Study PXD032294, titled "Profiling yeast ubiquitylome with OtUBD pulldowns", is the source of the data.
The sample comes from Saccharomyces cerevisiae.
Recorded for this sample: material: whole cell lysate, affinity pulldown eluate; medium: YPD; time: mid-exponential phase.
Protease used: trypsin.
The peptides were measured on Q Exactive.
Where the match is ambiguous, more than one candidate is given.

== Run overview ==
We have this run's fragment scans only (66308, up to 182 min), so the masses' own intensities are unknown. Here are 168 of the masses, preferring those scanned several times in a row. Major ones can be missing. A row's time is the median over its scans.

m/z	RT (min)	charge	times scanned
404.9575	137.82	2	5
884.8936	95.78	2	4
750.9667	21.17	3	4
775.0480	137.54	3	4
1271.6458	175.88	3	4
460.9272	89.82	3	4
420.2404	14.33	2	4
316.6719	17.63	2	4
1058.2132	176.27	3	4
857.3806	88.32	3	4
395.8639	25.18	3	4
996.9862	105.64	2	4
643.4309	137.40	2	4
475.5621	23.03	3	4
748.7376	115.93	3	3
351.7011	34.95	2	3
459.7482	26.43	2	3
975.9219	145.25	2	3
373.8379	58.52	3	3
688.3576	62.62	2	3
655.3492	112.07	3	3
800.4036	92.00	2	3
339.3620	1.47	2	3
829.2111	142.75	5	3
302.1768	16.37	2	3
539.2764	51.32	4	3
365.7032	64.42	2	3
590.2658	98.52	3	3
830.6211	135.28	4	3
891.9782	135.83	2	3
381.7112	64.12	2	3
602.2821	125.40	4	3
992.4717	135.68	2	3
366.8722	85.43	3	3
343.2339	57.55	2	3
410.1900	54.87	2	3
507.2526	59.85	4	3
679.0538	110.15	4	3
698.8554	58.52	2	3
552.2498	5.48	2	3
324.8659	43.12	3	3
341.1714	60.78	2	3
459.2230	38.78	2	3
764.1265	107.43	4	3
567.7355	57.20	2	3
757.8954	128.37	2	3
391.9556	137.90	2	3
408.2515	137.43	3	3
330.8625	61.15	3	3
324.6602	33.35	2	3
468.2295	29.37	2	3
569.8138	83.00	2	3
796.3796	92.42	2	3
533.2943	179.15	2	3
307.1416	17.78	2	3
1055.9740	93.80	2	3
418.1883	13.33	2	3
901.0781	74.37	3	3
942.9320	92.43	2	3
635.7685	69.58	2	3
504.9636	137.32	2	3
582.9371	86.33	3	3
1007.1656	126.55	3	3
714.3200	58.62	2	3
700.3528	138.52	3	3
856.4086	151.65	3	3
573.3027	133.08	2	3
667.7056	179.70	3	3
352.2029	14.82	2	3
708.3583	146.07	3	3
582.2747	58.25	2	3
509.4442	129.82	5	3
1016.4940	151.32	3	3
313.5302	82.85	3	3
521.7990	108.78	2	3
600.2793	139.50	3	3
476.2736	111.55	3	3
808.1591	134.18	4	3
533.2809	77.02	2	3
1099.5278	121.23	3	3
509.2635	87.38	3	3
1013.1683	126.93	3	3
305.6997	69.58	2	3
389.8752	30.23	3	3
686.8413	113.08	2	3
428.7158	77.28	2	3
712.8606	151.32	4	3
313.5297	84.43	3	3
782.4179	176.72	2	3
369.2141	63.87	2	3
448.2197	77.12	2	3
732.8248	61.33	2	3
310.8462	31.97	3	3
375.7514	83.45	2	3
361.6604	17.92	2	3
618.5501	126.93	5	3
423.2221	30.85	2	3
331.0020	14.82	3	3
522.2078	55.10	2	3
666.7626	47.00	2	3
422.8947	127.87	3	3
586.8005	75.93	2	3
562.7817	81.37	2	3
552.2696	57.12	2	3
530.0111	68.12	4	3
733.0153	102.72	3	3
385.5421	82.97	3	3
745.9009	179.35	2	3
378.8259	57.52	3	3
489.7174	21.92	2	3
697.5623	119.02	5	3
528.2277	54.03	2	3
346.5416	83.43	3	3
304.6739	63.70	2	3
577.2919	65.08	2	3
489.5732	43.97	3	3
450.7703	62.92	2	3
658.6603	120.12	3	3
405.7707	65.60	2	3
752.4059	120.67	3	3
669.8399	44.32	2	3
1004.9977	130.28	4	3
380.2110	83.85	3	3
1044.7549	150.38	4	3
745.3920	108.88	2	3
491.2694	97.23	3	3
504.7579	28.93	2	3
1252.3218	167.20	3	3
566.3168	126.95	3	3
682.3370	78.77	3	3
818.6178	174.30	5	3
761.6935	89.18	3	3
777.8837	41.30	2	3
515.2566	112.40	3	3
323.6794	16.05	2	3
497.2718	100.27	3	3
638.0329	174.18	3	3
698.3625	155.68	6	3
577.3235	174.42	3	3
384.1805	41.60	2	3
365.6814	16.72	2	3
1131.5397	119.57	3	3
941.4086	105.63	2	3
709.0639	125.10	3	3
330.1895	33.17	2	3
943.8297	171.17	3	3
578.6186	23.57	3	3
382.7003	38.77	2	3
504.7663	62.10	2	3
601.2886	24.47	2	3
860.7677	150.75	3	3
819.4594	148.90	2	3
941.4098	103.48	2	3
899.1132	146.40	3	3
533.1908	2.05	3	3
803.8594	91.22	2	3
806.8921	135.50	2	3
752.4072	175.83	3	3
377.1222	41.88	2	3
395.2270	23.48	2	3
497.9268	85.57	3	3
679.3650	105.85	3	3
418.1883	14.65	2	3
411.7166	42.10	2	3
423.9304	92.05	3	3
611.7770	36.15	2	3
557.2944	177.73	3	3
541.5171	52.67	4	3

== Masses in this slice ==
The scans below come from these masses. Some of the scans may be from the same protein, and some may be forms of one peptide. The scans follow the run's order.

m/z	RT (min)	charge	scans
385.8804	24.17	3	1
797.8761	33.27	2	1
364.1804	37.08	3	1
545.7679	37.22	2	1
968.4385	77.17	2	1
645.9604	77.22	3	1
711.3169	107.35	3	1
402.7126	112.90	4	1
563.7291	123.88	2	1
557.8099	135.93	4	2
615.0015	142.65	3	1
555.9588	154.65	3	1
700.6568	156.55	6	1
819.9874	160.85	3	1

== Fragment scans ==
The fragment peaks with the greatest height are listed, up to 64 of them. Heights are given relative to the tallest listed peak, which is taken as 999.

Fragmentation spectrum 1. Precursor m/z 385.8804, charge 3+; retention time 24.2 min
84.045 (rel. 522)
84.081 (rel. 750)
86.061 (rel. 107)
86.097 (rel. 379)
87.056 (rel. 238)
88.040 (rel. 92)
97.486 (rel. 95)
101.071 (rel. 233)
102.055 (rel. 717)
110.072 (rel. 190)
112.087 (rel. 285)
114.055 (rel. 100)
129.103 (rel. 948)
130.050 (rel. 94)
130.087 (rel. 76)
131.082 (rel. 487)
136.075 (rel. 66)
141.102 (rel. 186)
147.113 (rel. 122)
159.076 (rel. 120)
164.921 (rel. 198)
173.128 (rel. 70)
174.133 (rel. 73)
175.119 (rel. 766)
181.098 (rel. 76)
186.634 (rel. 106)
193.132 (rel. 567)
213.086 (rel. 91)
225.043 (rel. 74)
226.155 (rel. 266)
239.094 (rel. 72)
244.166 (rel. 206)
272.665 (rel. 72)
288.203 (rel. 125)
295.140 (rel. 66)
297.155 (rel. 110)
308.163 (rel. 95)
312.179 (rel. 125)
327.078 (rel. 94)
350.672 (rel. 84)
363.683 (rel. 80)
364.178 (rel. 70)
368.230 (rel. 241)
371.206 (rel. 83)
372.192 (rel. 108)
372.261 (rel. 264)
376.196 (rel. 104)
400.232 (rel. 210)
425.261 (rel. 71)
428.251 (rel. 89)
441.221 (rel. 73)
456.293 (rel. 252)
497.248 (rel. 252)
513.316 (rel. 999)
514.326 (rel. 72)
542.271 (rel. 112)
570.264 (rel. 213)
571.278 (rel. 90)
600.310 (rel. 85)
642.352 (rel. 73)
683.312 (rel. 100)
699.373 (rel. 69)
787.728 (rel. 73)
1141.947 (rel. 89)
Matched peaks: 175.119 -> y1, 288.203 -> y2, 193.132 -> y3++, 456.293 -> y4, 513.316 -> y5, 642.352 -> y6, 400.232 -> b3, 350.672 -> b6++, 368.230 -> y3-NH3, 497.248 -> b4-NH3, 683.312 -> b6-NH3, 84.045 -> imm E-H2O, 84.081 -> imm K-NH3, 86.097 -> imm L/I, 87.056 -> imm N, 88.040 -> imm D, 102.055 -> imm E, 112.087 -> imm R-NH3
Best hit: RKDNEGAPLR (near certain, 99%)

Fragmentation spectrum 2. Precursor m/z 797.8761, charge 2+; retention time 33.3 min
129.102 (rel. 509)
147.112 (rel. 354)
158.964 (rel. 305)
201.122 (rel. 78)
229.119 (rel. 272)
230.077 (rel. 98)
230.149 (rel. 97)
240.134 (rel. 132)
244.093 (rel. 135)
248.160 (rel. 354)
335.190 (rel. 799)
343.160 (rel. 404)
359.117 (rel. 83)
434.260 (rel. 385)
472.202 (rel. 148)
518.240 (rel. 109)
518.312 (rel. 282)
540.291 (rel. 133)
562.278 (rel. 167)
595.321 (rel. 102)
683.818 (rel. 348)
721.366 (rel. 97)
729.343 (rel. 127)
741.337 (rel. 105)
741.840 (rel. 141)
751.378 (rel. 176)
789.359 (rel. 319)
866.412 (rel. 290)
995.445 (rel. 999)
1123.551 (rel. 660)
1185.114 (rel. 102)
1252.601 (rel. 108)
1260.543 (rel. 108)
Matched peaks: 147.112 -> y1, 248.160 -> y2, 335.190 -> y3, 434.260 -> y4, 751.378 -> y7, 866.412 -> y8, 995.445 -> y9, 1123.551 -> y10, 562.278 -> y10++, 1252.601 -> y11, 683.818 -> y12++, 741.337 -> y13++, 229.119 -> b2, 343.160 -> b3, 472.202 -> b4, 729.343 -> b6, 1260.543 -> b11, 129.102 -> y1-H2O, 230.149 -> y2-H2O, 201.122 -> a2, 789.359 -> parent-NH3++, 230.077 -> internal DN, 244.093 -> internal NE, 359.117 -> internal DNE, 741.840 -> y13++ M+1
Best hit: IDNEKEDTSEVSTK (near certain, 99%)

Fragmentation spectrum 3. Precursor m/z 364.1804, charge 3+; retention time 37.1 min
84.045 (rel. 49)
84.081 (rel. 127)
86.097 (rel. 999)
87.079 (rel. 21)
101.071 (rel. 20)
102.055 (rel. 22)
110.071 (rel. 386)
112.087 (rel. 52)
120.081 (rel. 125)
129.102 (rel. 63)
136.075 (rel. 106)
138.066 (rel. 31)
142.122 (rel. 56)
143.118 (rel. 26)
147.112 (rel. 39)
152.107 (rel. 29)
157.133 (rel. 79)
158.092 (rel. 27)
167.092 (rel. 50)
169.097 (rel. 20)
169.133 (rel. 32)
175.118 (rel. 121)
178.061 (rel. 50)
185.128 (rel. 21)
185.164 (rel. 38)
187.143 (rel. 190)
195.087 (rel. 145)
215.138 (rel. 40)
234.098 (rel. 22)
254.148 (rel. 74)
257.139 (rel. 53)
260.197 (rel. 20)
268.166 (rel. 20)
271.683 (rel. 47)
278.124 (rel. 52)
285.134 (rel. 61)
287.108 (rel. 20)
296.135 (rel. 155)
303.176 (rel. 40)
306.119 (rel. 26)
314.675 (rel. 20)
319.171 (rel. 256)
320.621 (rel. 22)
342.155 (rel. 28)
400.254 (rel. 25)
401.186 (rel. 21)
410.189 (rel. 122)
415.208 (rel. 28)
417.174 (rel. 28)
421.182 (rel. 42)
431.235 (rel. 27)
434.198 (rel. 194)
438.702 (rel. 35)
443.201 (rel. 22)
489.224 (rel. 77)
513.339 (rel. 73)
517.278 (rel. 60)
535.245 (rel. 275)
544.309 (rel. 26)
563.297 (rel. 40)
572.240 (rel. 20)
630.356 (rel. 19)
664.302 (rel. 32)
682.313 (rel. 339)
Matched peaks: 175.118 -> y1, 319.171 -> y3, 434.198 -> y4, 535.245 -> y5, 682.313 -> y6, 410.189 -> y7++, 438.702 -> y8++, 489.224 -> y9++, 215.138 -> b2, 158.092 -> y1-NH3, 417.174 -> y4-NH3, 664.302 -> y6-H2O, 401.186 -> y7-H2O++, 254.148 -> b3-H2O, 187.143 -> a2, 167.092 -> internal GH-CO, 195.087 -> internal GH, 257.139 -> internal HF-CO, 278.124 -> internal TGH-H2O, 285.134 -> internal HF, 296.135 -> internal TGH, 342.155 -> internal GHF, 443.201 -> internal TGHF, 86.097 -> imm L/I, 110.071 -> imm H, 112.087 -> imm R-NH3, 120.081 -> imm F
Best hit: LTGHFTN(deam)GSR (near certain, 99%)

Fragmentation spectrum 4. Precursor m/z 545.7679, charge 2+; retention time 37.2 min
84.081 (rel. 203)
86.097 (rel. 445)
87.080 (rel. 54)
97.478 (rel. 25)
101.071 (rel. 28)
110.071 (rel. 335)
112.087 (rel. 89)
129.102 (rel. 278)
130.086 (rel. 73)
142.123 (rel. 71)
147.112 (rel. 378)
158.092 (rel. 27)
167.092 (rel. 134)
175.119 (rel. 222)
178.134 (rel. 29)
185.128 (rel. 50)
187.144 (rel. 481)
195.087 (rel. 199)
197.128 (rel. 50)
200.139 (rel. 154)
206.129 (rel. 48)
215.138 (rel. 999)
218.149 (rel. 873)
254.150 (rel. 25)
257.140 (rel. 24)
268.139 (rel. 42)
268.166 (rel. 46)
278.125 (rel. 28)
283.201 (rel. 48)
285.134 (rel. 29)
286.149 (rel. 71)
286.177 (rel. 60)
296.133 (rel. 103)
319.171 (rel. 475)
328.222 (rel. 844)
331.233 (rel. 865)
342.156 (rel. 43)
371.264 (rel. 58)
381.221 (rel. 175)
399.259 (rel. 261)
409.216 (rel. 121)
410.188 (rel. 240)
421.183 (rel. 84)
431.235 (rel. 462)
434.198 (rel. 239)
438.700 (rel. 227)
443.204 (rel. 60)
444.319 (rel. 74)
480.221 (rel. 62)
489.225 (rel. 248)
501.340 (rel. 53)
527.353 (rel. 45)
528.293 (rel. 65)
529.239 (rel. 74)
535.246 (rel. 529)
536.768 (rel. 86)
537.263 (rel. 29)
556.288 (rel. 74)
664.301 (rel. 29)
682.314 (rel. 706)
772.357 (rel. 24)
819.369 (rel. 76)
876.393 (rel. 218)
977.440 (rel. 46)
The same neutral mass as scan 3, at another charge and at about the same time. Recurring here: that scan's y1, y3, y4, y5, y6, y7++, y8++ and y9++.
Matched peaks: 175.119 -> y1, 319.171 -> y3, 434.198 -> y4, 535.246 -> y5, 682.314 -> y6, 819.369 -> y7, 410.188 -> y7++, 876.393 -> y8, 438.700 -> y8++, 977.440 -> y9, 489.225 -> y9++, 215.138 -> b2, 409.216 -> b4, 556.288 -> b5, 772.357 -> b7, 158.092 -> y1-NH3, 664.301 -> y6-H2O, 480.221 -> y9-H2O++, 197.128 -> b2-H2O, 254.150 -> b3-H2O, 187.144 -> a2, 381.221 -> a4, 528.293 -> a5, 167.092 -> internal GH-CO, 195.087 -> internal GH, 257.140 -> internal HF-CO, 278.125 -> internal TGH-H2O, 285.134 -> internal HF, 296.133 -> internal TGH, 342.156 -> internal GHF, 443.204 -> internal TGHF, 86.097 -> imm L/I, 110.071 -> imm H, 112.087 -> imm R-NH3
Best hit: LTGHFTN(deam)GSR (near certain, 99%)

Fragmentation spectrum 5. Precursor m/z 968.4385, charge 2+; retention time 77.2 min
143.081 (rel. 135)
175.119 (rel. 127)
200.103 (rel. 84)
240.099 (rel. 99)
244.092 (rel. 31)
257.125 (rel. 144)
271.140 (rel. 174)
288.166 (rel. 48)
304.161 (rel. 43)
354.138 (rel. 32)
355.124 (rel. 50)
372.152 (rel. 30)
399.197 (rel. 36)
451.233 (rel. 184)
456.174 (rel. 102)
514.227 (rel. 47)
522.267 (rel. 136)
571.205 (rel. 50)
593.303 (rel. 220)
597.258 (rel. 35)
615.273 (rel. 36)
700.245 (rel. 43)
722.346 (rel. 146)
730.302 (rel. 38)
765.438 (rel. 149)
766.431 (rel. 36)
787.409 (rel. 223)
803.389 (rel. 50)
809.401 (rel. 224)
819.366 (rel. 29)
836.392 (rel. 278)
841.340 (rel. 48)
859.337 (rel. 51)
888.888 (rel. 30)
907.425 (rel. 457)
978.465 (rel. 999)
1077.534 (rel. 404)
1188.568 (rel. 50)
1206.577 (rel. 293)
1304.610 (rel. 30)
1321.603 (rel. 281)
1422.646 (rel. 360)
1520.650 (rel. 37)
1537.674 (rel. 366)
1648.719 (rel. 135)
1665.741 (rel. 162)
Matched peaks: 175.119 -> y1, 304.161 -> y2, 451.233 -> y3, 522.267 -> y4, 593.303 -> y5, 722.346 -> y6, 836.392 -> y7, 907.425 -> y8, 978.465 -> y9, 1077.534 -> y10, 1206.577 -> y11, 1321.603 -> y12, 1422.646 -> y13, 1537.674 -> y14, 1665.741 -> y15, 143.081 -> b2, 271.140 -> b3, 399.197 -> b4, 514.227 -> b5, 615.273 -> b6, 730.302 -> b7, 859.337 -> b8, 819.366 -> y7-NH3, 1188.568 -> y11-H2O, 1520.650 -> y14-NH3, 1648.719 -> y15-NH3, 888.888 -> y16-NH3++, 597.258 -> b6-H2O, 841.340 -> b8-H2O, 200.103 -> internal AQ, 244.092 -> internal QD, 257.125 -> internal QQ, 372.152 -> internal QQD
Best hit: AAQQDTDEVAANEAAFER (near certain, 99%)

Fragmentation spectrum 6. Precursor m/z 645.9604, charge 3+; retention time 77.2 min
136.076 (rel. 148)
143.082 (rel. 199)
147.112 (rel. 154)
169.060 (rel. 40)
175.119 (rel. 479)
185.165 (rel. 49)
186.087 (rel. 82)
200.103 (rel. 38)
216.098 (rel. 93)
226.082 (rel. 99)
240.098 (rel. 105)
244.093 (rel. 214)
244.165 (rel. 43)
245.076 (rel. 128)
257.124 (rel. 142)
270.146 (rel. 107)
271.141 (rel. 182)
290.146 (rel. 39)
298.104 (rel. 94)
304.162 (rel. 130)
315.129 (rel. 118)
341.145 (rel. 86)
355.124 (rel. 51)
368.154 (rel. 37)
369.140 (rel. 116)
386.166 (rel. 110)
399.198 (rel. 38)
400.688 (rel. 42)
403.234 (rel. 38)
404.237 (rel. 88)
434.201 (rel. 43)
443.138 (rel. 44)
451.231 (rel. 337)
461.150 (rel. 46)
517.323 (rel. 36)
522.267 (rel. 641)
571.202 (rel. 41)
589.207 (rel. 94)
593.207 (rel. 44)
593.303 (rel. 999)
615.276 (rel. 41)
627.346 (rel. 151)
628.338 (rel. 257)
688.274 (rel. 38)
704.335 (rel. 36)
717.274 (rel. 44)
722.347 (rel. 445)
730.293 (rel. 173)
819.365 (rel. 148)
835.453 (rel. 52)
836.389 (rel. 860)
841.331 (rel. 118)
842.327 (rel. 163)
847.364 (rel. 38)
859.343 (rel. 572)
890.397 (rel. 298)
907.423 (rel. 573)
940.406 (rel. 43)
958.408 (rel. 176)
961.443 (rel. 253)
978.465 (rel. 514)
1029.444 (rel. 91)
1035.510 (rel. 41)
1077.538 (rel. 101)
Same neutral mass as scan 5, at another charge and at about the same time. The peaks in common include scan 5's y3, y4, y5, y6, y7, y8, y9 and y10.
Matched peaks: 175.119 -> y1, 304.162 -> y2, 451.231 -> y3, 522.267 -> y4, 593.303 -> y5, 722.347 -> y6, 836.389 -> y7, 907.423 -> y8, 978.465 -> y9, 1077.538 -> y10, 143.082 -> b2, 271.141 -> b3, 399.198 -> b4, 615.276 -> b6, 730.293 -> b7, 859.343 -> b8, 958.408 -> b9, 1029.444 -> b10, 434.201 -> y3-NH3, 704.335 -> y6-H2O, 819.365 -> y7-NH3, 890.397 -> y8-NH3, 961.443 -> y9-NH3, 841.331 -> b8-H2O, 940.406 -> b9-H2O, 186.087 -> internal AN, 200.103 -> internal AQ, 216.098 -> internal QD-CO, 244.093 -> internal QD, 245.076 -> internal DE, 257.124 -> internal QQ, 315.129 -> internal ANE, 386.166 -> internal AANE, 461.150 -> internal DTDE
Best hit: AAQQDTDEVAANEAAFER (near certain, 99%)

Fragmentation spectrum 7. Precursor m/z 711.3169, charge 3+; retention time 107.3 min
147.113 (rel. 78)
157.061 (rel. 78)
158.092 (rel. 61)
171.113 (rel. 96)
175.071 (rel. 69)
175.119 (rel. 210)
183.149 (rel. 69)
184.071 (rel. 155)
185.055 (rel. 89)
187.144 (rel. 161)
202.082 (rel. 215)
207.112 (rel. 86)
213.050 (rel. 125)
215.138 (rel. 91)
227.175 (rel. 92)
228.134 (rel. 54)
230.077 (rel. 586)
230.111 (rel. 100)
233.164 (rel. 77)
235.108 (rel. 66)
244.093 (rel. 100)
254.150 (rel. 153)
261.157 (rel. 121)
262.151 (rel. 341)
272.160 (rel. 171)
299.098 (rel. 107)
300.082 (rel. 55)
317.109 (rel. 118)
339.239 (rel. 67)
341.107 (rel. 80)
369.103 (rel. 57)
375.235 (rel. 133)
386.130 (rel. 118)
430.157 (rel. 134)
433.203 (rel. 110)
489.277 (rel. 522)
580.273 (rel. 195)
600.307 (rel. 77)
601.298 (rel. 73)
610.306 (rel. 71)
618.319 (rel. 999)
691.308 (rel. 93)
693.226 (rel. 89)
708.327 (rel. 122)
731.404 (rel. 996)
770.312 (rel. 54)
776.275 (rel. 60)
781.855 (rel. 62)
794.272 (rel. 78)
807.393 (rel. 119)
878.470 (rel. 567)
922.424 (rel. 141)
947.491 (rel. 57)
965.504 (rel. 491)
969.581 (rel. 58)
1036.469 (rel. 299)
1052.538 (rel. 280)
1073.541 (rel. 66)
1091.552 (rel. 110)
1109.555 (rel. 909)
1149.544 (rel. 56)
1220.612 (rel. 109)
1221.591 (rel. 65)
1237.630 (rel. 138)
Matched peaks: 175.119 -> y1, 262.151 -> y2, 375.235 -> y3, 489.277 -> y4, 618.319 -> y5, 731.404 -> y6, 878.470 -> y7, 965.504 -> y8, 1052.538 -> y9, 1109.555 -> y10, 230.077 -> b2, 317.109 -> b3, 693.226 -> b7, 794.272 -> b8, 158.092 -> y1-NH3, 600.307 -> y5-H2O, 601.298 -> y5-NH3, 947.491 -> y8-H2O, 1091.552 -> y10-H2O, 610.306 -> y11-H2O++, 213.050 -> b2-NH3, 299.098 -> b3-H2O, 300.082 -> b3-NH3, 386.130 -> b4-H2O, 776.275 -> b8-H2O, 202.082 -> a2, 157.061 -> internal SS-H2O, 175.071 -> internal SS, 207.112 -> internal SF-CO, 228.134 -> internal NI, 233.164 -> internal FL-CO, 235.108 -> internal SF, 244.093 -> internal EN, 261.157 -> internal FL
Best hit: NDSSSSDTTQGSSFLENISR (near certain, 99%)

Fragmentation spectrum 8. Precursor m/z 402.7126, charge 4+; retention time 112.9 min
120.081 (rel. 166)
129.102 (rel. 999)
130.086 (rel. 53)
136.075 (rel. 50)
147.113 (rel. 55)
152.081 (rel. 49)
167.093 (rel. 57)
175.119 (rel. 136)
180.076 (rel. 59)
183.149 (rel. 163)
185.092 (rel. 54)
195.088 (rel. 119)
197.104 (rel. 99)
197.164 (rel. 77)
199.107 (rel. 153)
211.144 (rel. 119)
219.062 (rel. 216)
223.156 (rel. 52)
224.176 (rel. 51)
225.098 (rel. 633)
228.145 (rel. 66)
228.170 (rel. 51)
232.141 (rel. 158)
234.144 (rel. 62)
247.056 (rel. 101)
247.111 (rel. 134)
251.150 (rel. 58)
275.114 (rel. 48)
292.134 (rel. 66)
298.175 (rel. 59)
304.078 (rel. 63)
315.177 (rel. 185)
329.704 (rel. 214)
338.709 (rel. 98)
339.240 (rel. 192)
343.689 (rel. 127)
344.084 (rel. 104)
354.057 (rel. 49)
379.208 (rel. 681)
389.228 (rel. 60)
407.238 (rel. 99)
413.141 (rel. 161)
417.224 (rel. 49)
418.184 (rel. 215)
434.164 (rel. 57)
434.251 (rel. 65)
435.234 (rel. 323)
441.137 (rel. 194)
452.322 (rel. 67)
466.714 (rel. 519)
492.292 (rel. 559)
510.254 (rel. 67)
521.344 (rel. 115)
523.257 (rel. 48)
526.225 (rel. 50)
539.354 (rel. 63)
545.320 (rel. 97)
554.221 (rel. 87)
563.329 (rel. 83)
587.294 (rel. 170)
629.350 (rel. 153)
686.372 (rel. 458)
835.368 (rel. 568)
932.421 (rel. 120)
Matched peaks: 175.119 -> y1, 232.141 -> y2, 379.208 -> y3, 492.292 -> y4, 629.350 -> y5, 315.177 -> y5++, 686.372 -> y6, 343.689 -> y6++, 835.368 -> y7, 418.184 -> y7++, 932.421 -> y8, 466.714 -> y8++, 523.257 -> y9++, 225.098 -> b2, 435.234 -> b4, 563.329 -> b5, 338.709 -> b6++, 417.224 -> b4-H2O, 545.320 -> b5-H2O, 329.704 -> b6-H2O++, 197.104 -> a2, 407.238 -> a4, 167.093 -> internal GH-CO, 183.149 -> internal PI-CO, 185.092 -> internal SP, 195.088 -> internal GH, 211.144 -> internal PI, 219.062 -> internal PC(mmts)-CO, 223.156 -> internal HI-CO, 247.056 -> internal PC(mmts), 251.150 -> internal HI, 298.175 -> internal SPI, 304.078 -> internal PC(mmts)G, 339.240 -> internal PIK, 344.084 -> internal C(mmts)GH, 441.137 -> internal PC(mmts)GH, 452.322 -> internal PIKL, 554.221 -> internal PC(mmts)GHI, 120.081 -> imm F
Best hit: HSPIKLPC(mmts)GHIFGR (near certain, 99%)

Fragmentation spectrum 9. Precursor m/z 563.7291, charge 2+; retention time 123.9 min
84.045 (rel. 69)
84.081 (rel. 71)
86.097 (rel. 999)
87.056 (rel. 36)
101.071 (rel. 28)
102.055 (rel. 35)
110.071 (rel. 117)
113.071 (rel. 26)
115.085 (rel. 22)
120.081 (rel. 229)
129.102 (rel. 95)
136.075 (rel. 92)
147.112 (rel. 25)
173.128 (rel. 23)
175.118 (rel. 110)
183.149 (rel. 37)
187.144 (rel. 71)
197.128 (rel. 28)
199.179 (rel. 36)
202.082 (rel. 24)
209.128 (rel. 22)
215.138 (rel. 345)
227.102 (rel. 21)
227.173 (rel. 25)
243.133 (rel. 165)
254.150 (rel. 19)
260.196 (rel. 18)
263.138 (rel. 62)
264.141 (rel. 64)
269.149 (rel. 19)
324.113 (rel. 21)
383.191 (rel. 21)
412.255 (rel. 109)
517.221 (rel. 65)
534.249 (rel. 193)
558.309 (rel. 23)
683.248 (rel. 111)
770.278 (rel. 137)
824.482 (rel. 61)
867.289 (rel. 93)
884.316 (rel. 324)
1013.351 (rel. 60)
Matched peaks: 175.118 -> y1, 324.113 -> y2, 534.249 -> y4, 683.248 -> y5, 770.278 -> y6, 884.316 -> y7, 1013.351 -> y8, 243.133 -> b2, 517.221 -> y4-NH3, 867.289 -> y7-NH3, 215.138 -> a2, 202.082 -> internal NS, 84.045 -> imm E-H2O, 86.097 -> imm L/I, 87.056 -> imm N, 102.055 -> imm E
Best hit: LENSC(mmts)PLC(mmts)R (near certain, 99%)

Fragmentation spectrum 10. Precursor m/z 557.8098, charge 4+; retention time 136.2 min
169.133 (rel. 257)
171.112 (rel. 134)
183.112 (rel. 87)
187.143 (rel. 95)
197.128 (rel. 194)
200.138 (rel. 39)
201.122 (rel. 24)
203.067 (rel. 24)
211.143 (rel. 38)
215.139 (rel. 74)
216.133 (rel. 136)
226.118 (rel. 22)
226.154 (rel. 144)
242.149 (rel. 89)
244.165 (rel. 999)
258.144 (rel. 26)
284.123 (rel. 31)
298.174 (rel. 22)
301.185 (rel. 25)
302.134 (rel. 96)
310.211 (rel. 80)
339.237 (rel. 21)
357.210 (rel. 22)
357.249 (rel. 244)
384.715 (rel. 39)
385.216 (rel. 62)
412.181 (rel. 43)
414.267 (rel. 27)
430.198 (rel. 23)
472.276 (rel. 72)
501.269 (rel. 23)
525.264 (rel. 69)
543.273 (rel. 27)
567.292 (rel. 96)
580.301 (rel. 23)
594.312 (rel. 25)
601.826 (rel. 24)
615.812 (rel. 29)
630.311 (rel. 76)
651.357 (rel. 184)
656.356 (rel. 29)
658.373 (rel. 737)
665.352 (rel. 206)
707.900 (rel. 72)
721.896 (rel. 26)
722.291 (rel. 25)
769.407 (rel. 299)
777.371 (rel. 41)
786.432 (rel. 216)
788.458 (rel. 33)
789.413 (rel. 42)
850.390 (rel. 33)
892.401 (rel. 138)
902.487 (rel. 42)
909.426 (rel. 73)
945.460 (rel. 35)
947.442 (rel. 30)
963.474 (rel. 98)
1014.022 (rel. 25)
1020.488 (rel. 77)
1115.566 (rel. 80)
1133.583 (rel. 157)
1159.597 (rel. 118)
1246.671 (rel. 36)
Matched peaks: 244.165 -> y2, 357.249 -> y3, 472.276 -> y4, 658.373 -> y6, 786.432 -> y7, 171.112 -> b2, 258.144 -> b3, 501.269 -> b5, 630.311 -> b6, 777.371 -> b7, 892.401 -> b8, 1020.488 -> b9, 1133.583 -> b10, 567.292 -> b10++, 615.812 -> b11++, 665.352 -> b12++, 721.896 -> b13++, 226.154 -> y2-H2O, 339.237 -> y3-H2O, 769.407 -> y7-NH3, 384.715 -> y7-H2O++, 1115.566 -> b10-H2O, 656.356 -> b12-H2O++, 169.133 -> internal PV-CO, 183.112 -> internal IS-H2O, 197.128 -> internal PV, 201.122 -> internal IS, 203.067 -> internal SD, 211.143 -> internal LP, 216.133 -> internal SK, 242.149 -> internal LQ, 284.123 -> internal VSD-H2O, 302.134 -> internal VSD, 310.211 -> internal LPV, 357.210 -> internal DKL
Best hit: GISKDEFDKLPVLQVSDLPK (near certain, 99%)

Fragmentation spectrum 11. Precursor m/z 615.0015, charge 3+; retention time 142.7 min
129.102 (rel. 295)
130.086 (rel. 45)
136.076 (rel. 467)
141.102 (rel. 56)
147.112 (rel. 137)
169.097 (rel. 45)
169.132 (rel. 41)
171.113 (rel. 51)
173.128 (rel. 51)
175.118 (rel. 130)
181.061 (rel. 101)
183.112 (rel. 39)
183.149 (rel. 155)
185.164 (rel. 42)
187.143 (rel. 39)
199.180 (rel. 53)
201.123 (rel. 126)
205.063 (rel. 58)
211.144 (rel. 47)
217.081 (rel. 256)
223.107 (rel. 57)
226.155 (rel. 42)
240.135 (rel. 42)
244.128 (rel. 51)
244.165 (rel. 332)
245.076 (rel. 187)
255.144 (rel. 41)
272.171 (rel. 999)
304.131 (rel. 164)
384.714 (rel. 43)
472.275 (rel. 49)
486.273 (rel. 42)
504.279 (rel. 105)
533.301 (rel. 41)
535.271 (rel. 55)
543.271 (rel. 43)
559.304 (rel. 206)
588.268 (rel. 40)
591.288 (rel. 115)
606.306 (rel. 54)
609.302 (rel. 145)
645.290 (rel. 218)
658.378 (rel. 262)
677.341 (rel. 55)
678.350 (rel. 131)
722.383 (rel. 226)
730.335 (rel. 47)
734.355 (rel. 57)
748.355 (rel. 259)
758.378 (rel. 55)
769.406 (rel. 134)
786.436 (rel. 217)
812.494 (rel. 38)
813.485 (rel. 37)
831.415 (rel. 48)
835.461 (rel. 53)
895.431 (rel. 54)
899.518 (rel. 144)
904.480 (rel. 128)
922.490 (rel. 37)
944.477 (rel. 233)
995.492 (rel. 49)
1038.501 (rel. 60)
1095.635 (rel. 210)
Compared with scan 10, the neutral mass is about 385.23 Da lighter. Recurring here: scan 10's y2, y4, y6 and y7. Shifted by that mass: that scan's b6 to 245.076 (b2 here), b10 to 748.355 (b6 here).
Matched peaks: 147.112 -> y1, 244.165 -> y2, 472.275 -> y4, 559.304 -> y5, 658.378 -> y6, 786.436 -> y7, 899.518 -> y8, 1095.635 -> y10, 245.076 -> b2, 748.355 -> b6, 944.477 -> b8, 129.102 -> y1-H2O, 130.086 -> y1-NH3, 226.155 -> y2-H2O, 769.406 -> y7-NH3, 384.714 -> y7-H2O++, 730.335 -> b6-H2O, 217.081 -> a2, 504.279 -> internal FDKL
Best hit: DEFDKLPVLQVSDLPK (near certain, 99%)

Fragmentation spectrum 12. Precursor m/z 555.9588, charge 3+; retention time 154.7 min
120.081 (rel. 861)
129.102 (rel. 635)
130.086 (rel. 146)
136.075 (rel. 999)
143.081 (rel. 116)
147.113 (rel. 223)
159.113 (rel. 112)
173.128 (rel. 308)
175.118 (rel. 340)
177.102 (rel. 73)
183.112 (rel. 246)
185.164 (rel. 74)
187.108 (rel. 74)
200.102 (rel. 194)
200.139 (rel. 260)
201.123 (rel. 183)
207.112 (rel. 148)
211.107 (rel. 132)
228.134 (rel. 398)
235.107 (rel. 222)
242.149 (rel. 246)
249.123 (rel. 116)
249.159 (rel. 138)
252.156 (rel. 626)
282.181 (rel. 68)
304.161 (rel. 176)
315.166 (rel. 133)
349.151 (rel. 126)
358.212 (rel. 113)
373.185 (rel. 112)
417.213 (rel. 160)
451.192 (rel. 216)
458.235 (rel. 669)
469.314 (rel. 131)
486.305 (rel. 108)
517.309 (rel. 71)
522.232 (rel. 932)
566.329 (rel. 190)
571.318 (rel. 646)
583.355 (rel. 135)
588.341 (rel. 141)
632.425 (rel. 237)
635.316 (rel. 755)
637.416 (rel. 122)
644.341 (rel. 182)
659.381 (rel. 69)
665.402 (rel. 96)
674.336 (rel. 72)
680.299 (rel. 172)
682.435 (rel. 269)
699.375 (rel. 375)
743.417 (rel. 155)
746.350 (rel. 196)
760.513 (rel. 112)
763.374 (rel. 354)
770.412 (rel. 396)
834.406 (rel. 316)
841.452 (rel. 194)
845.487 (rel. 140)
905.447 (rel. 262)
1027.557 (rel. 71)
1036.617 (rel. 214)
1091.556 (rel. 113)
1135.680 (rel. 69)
Matched peaks: 175.118 -> y1, 304.161 -> y2, 451.192 -> y3, 522.232 -> y4, 635.316 -> y5, 763.374 -> y6, 834.406 -> y7, 905.447 -> y8, 1091.556 -> y10, 228.134 -> b2, 315.166 -> b3, 458.235 -> y4-CH4SO, 571.318 -> y5-CH4SO, 699.375 -> y6-CH4SO, 746.350 -> y6-NH3, 373.185 -> y6-H2O++, 770.412 -> y7-CH4SO, 841.452 -> y8-CH4SO, 211.107 -> b2-NH3, 644.341 -> b6-H2O, 200.139 -> a2, 242.149 -> internal VAA, 349.151 -> internal NSF, 120.081 -> imm F
Best hit: LNSFISVAAQLAM(ox)ER (near certain, 99%)

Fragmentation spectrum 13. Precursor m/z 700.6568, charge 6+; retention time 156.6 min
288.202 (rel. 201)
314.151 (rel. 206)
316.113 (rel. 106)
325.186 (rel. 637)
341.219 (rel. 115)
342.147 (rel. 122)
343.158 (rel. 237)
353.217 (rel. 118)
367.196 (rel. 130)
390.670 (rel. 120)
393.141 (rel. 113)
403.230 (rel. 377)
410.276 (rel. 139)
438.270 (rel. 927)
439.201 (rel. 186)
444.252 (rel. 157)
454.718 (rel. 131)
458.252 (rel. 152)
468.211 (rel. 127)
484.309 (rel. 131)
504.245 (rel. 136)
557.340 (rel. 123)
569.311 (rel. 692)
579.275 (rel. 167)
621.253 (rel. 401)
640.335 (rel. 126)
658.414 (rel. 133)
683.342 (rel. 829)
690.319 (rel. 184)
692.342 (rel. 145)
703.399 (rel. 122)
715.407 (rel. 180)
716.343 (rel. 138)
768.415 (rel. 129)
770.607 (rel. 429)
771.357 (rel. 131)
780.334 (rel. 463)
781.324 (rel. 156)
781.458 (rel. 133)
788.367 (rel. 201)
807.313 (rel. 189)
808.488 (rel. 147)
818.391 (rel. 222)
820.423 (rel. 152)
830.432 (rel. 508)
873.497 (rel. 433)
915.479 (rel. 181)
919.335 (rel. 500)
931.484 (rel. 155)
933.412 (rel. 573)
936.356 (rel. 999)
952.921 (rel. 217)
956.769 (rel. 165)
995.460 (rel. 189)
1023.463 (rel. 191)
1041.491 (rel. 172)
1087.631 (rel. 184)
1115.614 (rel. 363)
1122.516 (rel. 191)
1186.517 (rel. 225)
Matched peaks: none
Best hit: unknown

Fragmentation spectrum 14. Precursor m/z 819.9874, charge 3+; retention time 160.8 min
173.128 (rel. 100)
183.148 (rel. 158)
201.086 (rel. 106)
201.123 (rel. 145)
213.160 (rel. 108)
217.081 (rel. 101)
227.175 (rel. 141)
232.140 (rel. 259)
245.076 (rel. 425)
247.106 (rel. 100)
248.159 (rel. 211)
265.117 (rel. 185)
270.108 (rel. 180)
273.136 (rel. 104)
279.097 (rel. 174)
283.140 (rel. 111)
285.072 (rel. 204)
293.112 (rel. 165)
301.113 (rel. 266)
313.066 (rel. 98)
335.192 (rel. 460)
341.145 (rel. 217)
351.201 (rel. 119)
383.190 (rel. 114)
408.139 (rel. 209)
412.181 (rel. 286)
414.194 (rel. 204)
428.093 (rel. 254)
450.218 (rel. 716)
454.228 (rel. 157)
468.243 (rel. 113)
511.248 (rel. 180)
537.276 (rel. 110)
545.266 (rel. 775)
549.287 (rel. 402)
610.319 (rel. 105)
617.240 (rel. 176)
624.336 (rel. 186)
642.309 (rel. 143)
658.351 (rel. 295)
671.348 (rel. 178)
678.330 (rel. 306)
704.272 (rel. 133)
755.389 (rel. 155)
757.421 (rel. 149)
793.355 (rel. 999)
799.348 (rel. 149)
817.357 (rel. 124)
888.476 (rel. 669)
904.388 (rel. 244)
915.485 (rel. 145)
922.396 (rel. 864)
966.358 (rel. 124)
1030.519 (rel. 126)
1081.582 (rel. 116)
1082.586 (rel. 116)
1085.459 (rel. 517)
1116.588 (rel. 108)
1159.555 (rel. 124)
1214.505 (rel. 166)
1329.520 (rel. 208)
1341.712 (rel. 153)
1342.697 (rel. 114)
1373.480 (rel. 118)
Matched peaks: 248.159 -> y2, 335.192 -> y3, 450.218 -> y4, 549.287 -> y5, 678.330 -> y6, 793.355 -> y7, 922.396 -> y8, 1085.459 -> y9, 1214.505 -> y10, 1329.520 -> y11, 201.086 -> b2, 468.243 -> b5, 617.240 -> b6, 704.272 -> b7, 817.357 -> b8, 966.358 -> b9, 1373.480 -> b12, 904.388 -> y8-H2O, 799.348 -> b8-H2O, 173.128 -> internal SI-CO, 201.123 -> internal SI, 217.081 -> internal DE-CO, 245.076 -> internal DE, 265.117 -> internal EY-CO, 279.097 -> internal YD, 285.072 -> internal C(mmts)Y-CO, 293.112 -> internal EY, 313.066 -> internal C(mmts)Y, 408.139 -> internal YDE, 428.093 -> internal C(mmts)YD
Best hit: AEGPLC(mmts)SIC(mmts)YDEYEDEVDSTK (near certain, 99%)

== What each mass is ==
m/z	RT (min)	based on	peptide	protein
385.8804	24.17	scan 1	RKDNEGAPLR	SAN1
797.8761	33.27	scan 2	IDNEKEDTSEVSTK	DBP5
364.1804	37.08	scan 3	LTGHFTN(deam)GSR	SAN1
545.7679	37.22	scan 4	LTGHFTN(deam)GSR	SAN1
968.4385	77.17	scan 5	AAQQDTDEVAANEAAFER	SAN1
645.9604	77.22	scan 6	AAQQDTDEVAANEAAFER	SAN1
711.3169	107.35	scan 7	NDSSSSDTTQGSSFLENISR	SAN1
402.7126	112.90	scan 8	HSPIKLPC(mmts)GHIFGR	SAN1
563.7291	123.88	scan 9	LENSC(mmts)PLC(mmts)R	SAN1
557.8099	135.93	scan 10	GISKDEFDKLPVLQVSDLPK	SAN1
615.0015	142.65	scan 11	DEFDKLPVLQVSDLPK	SAN1
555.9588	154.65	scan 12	LNSFISVAAQLAM(ox)ER	SAN1
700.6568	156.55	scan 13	not assigned	-
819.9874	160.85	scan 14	AEGPLC(mmts)SIC(mmts)YDEYEDEVDSTK	SAN1

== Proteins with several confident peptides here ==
- Scans 1, 3, 4, 5, 6, 7, 8, 9, 10, 11, 12 and 14: 10 peptides of Protein SAN1 (SAN1, P22470). These scans cover residues 116-130, 140-180, 199-208, 250-263, 272-280, 292-309 and 492-521 of its 610 residues.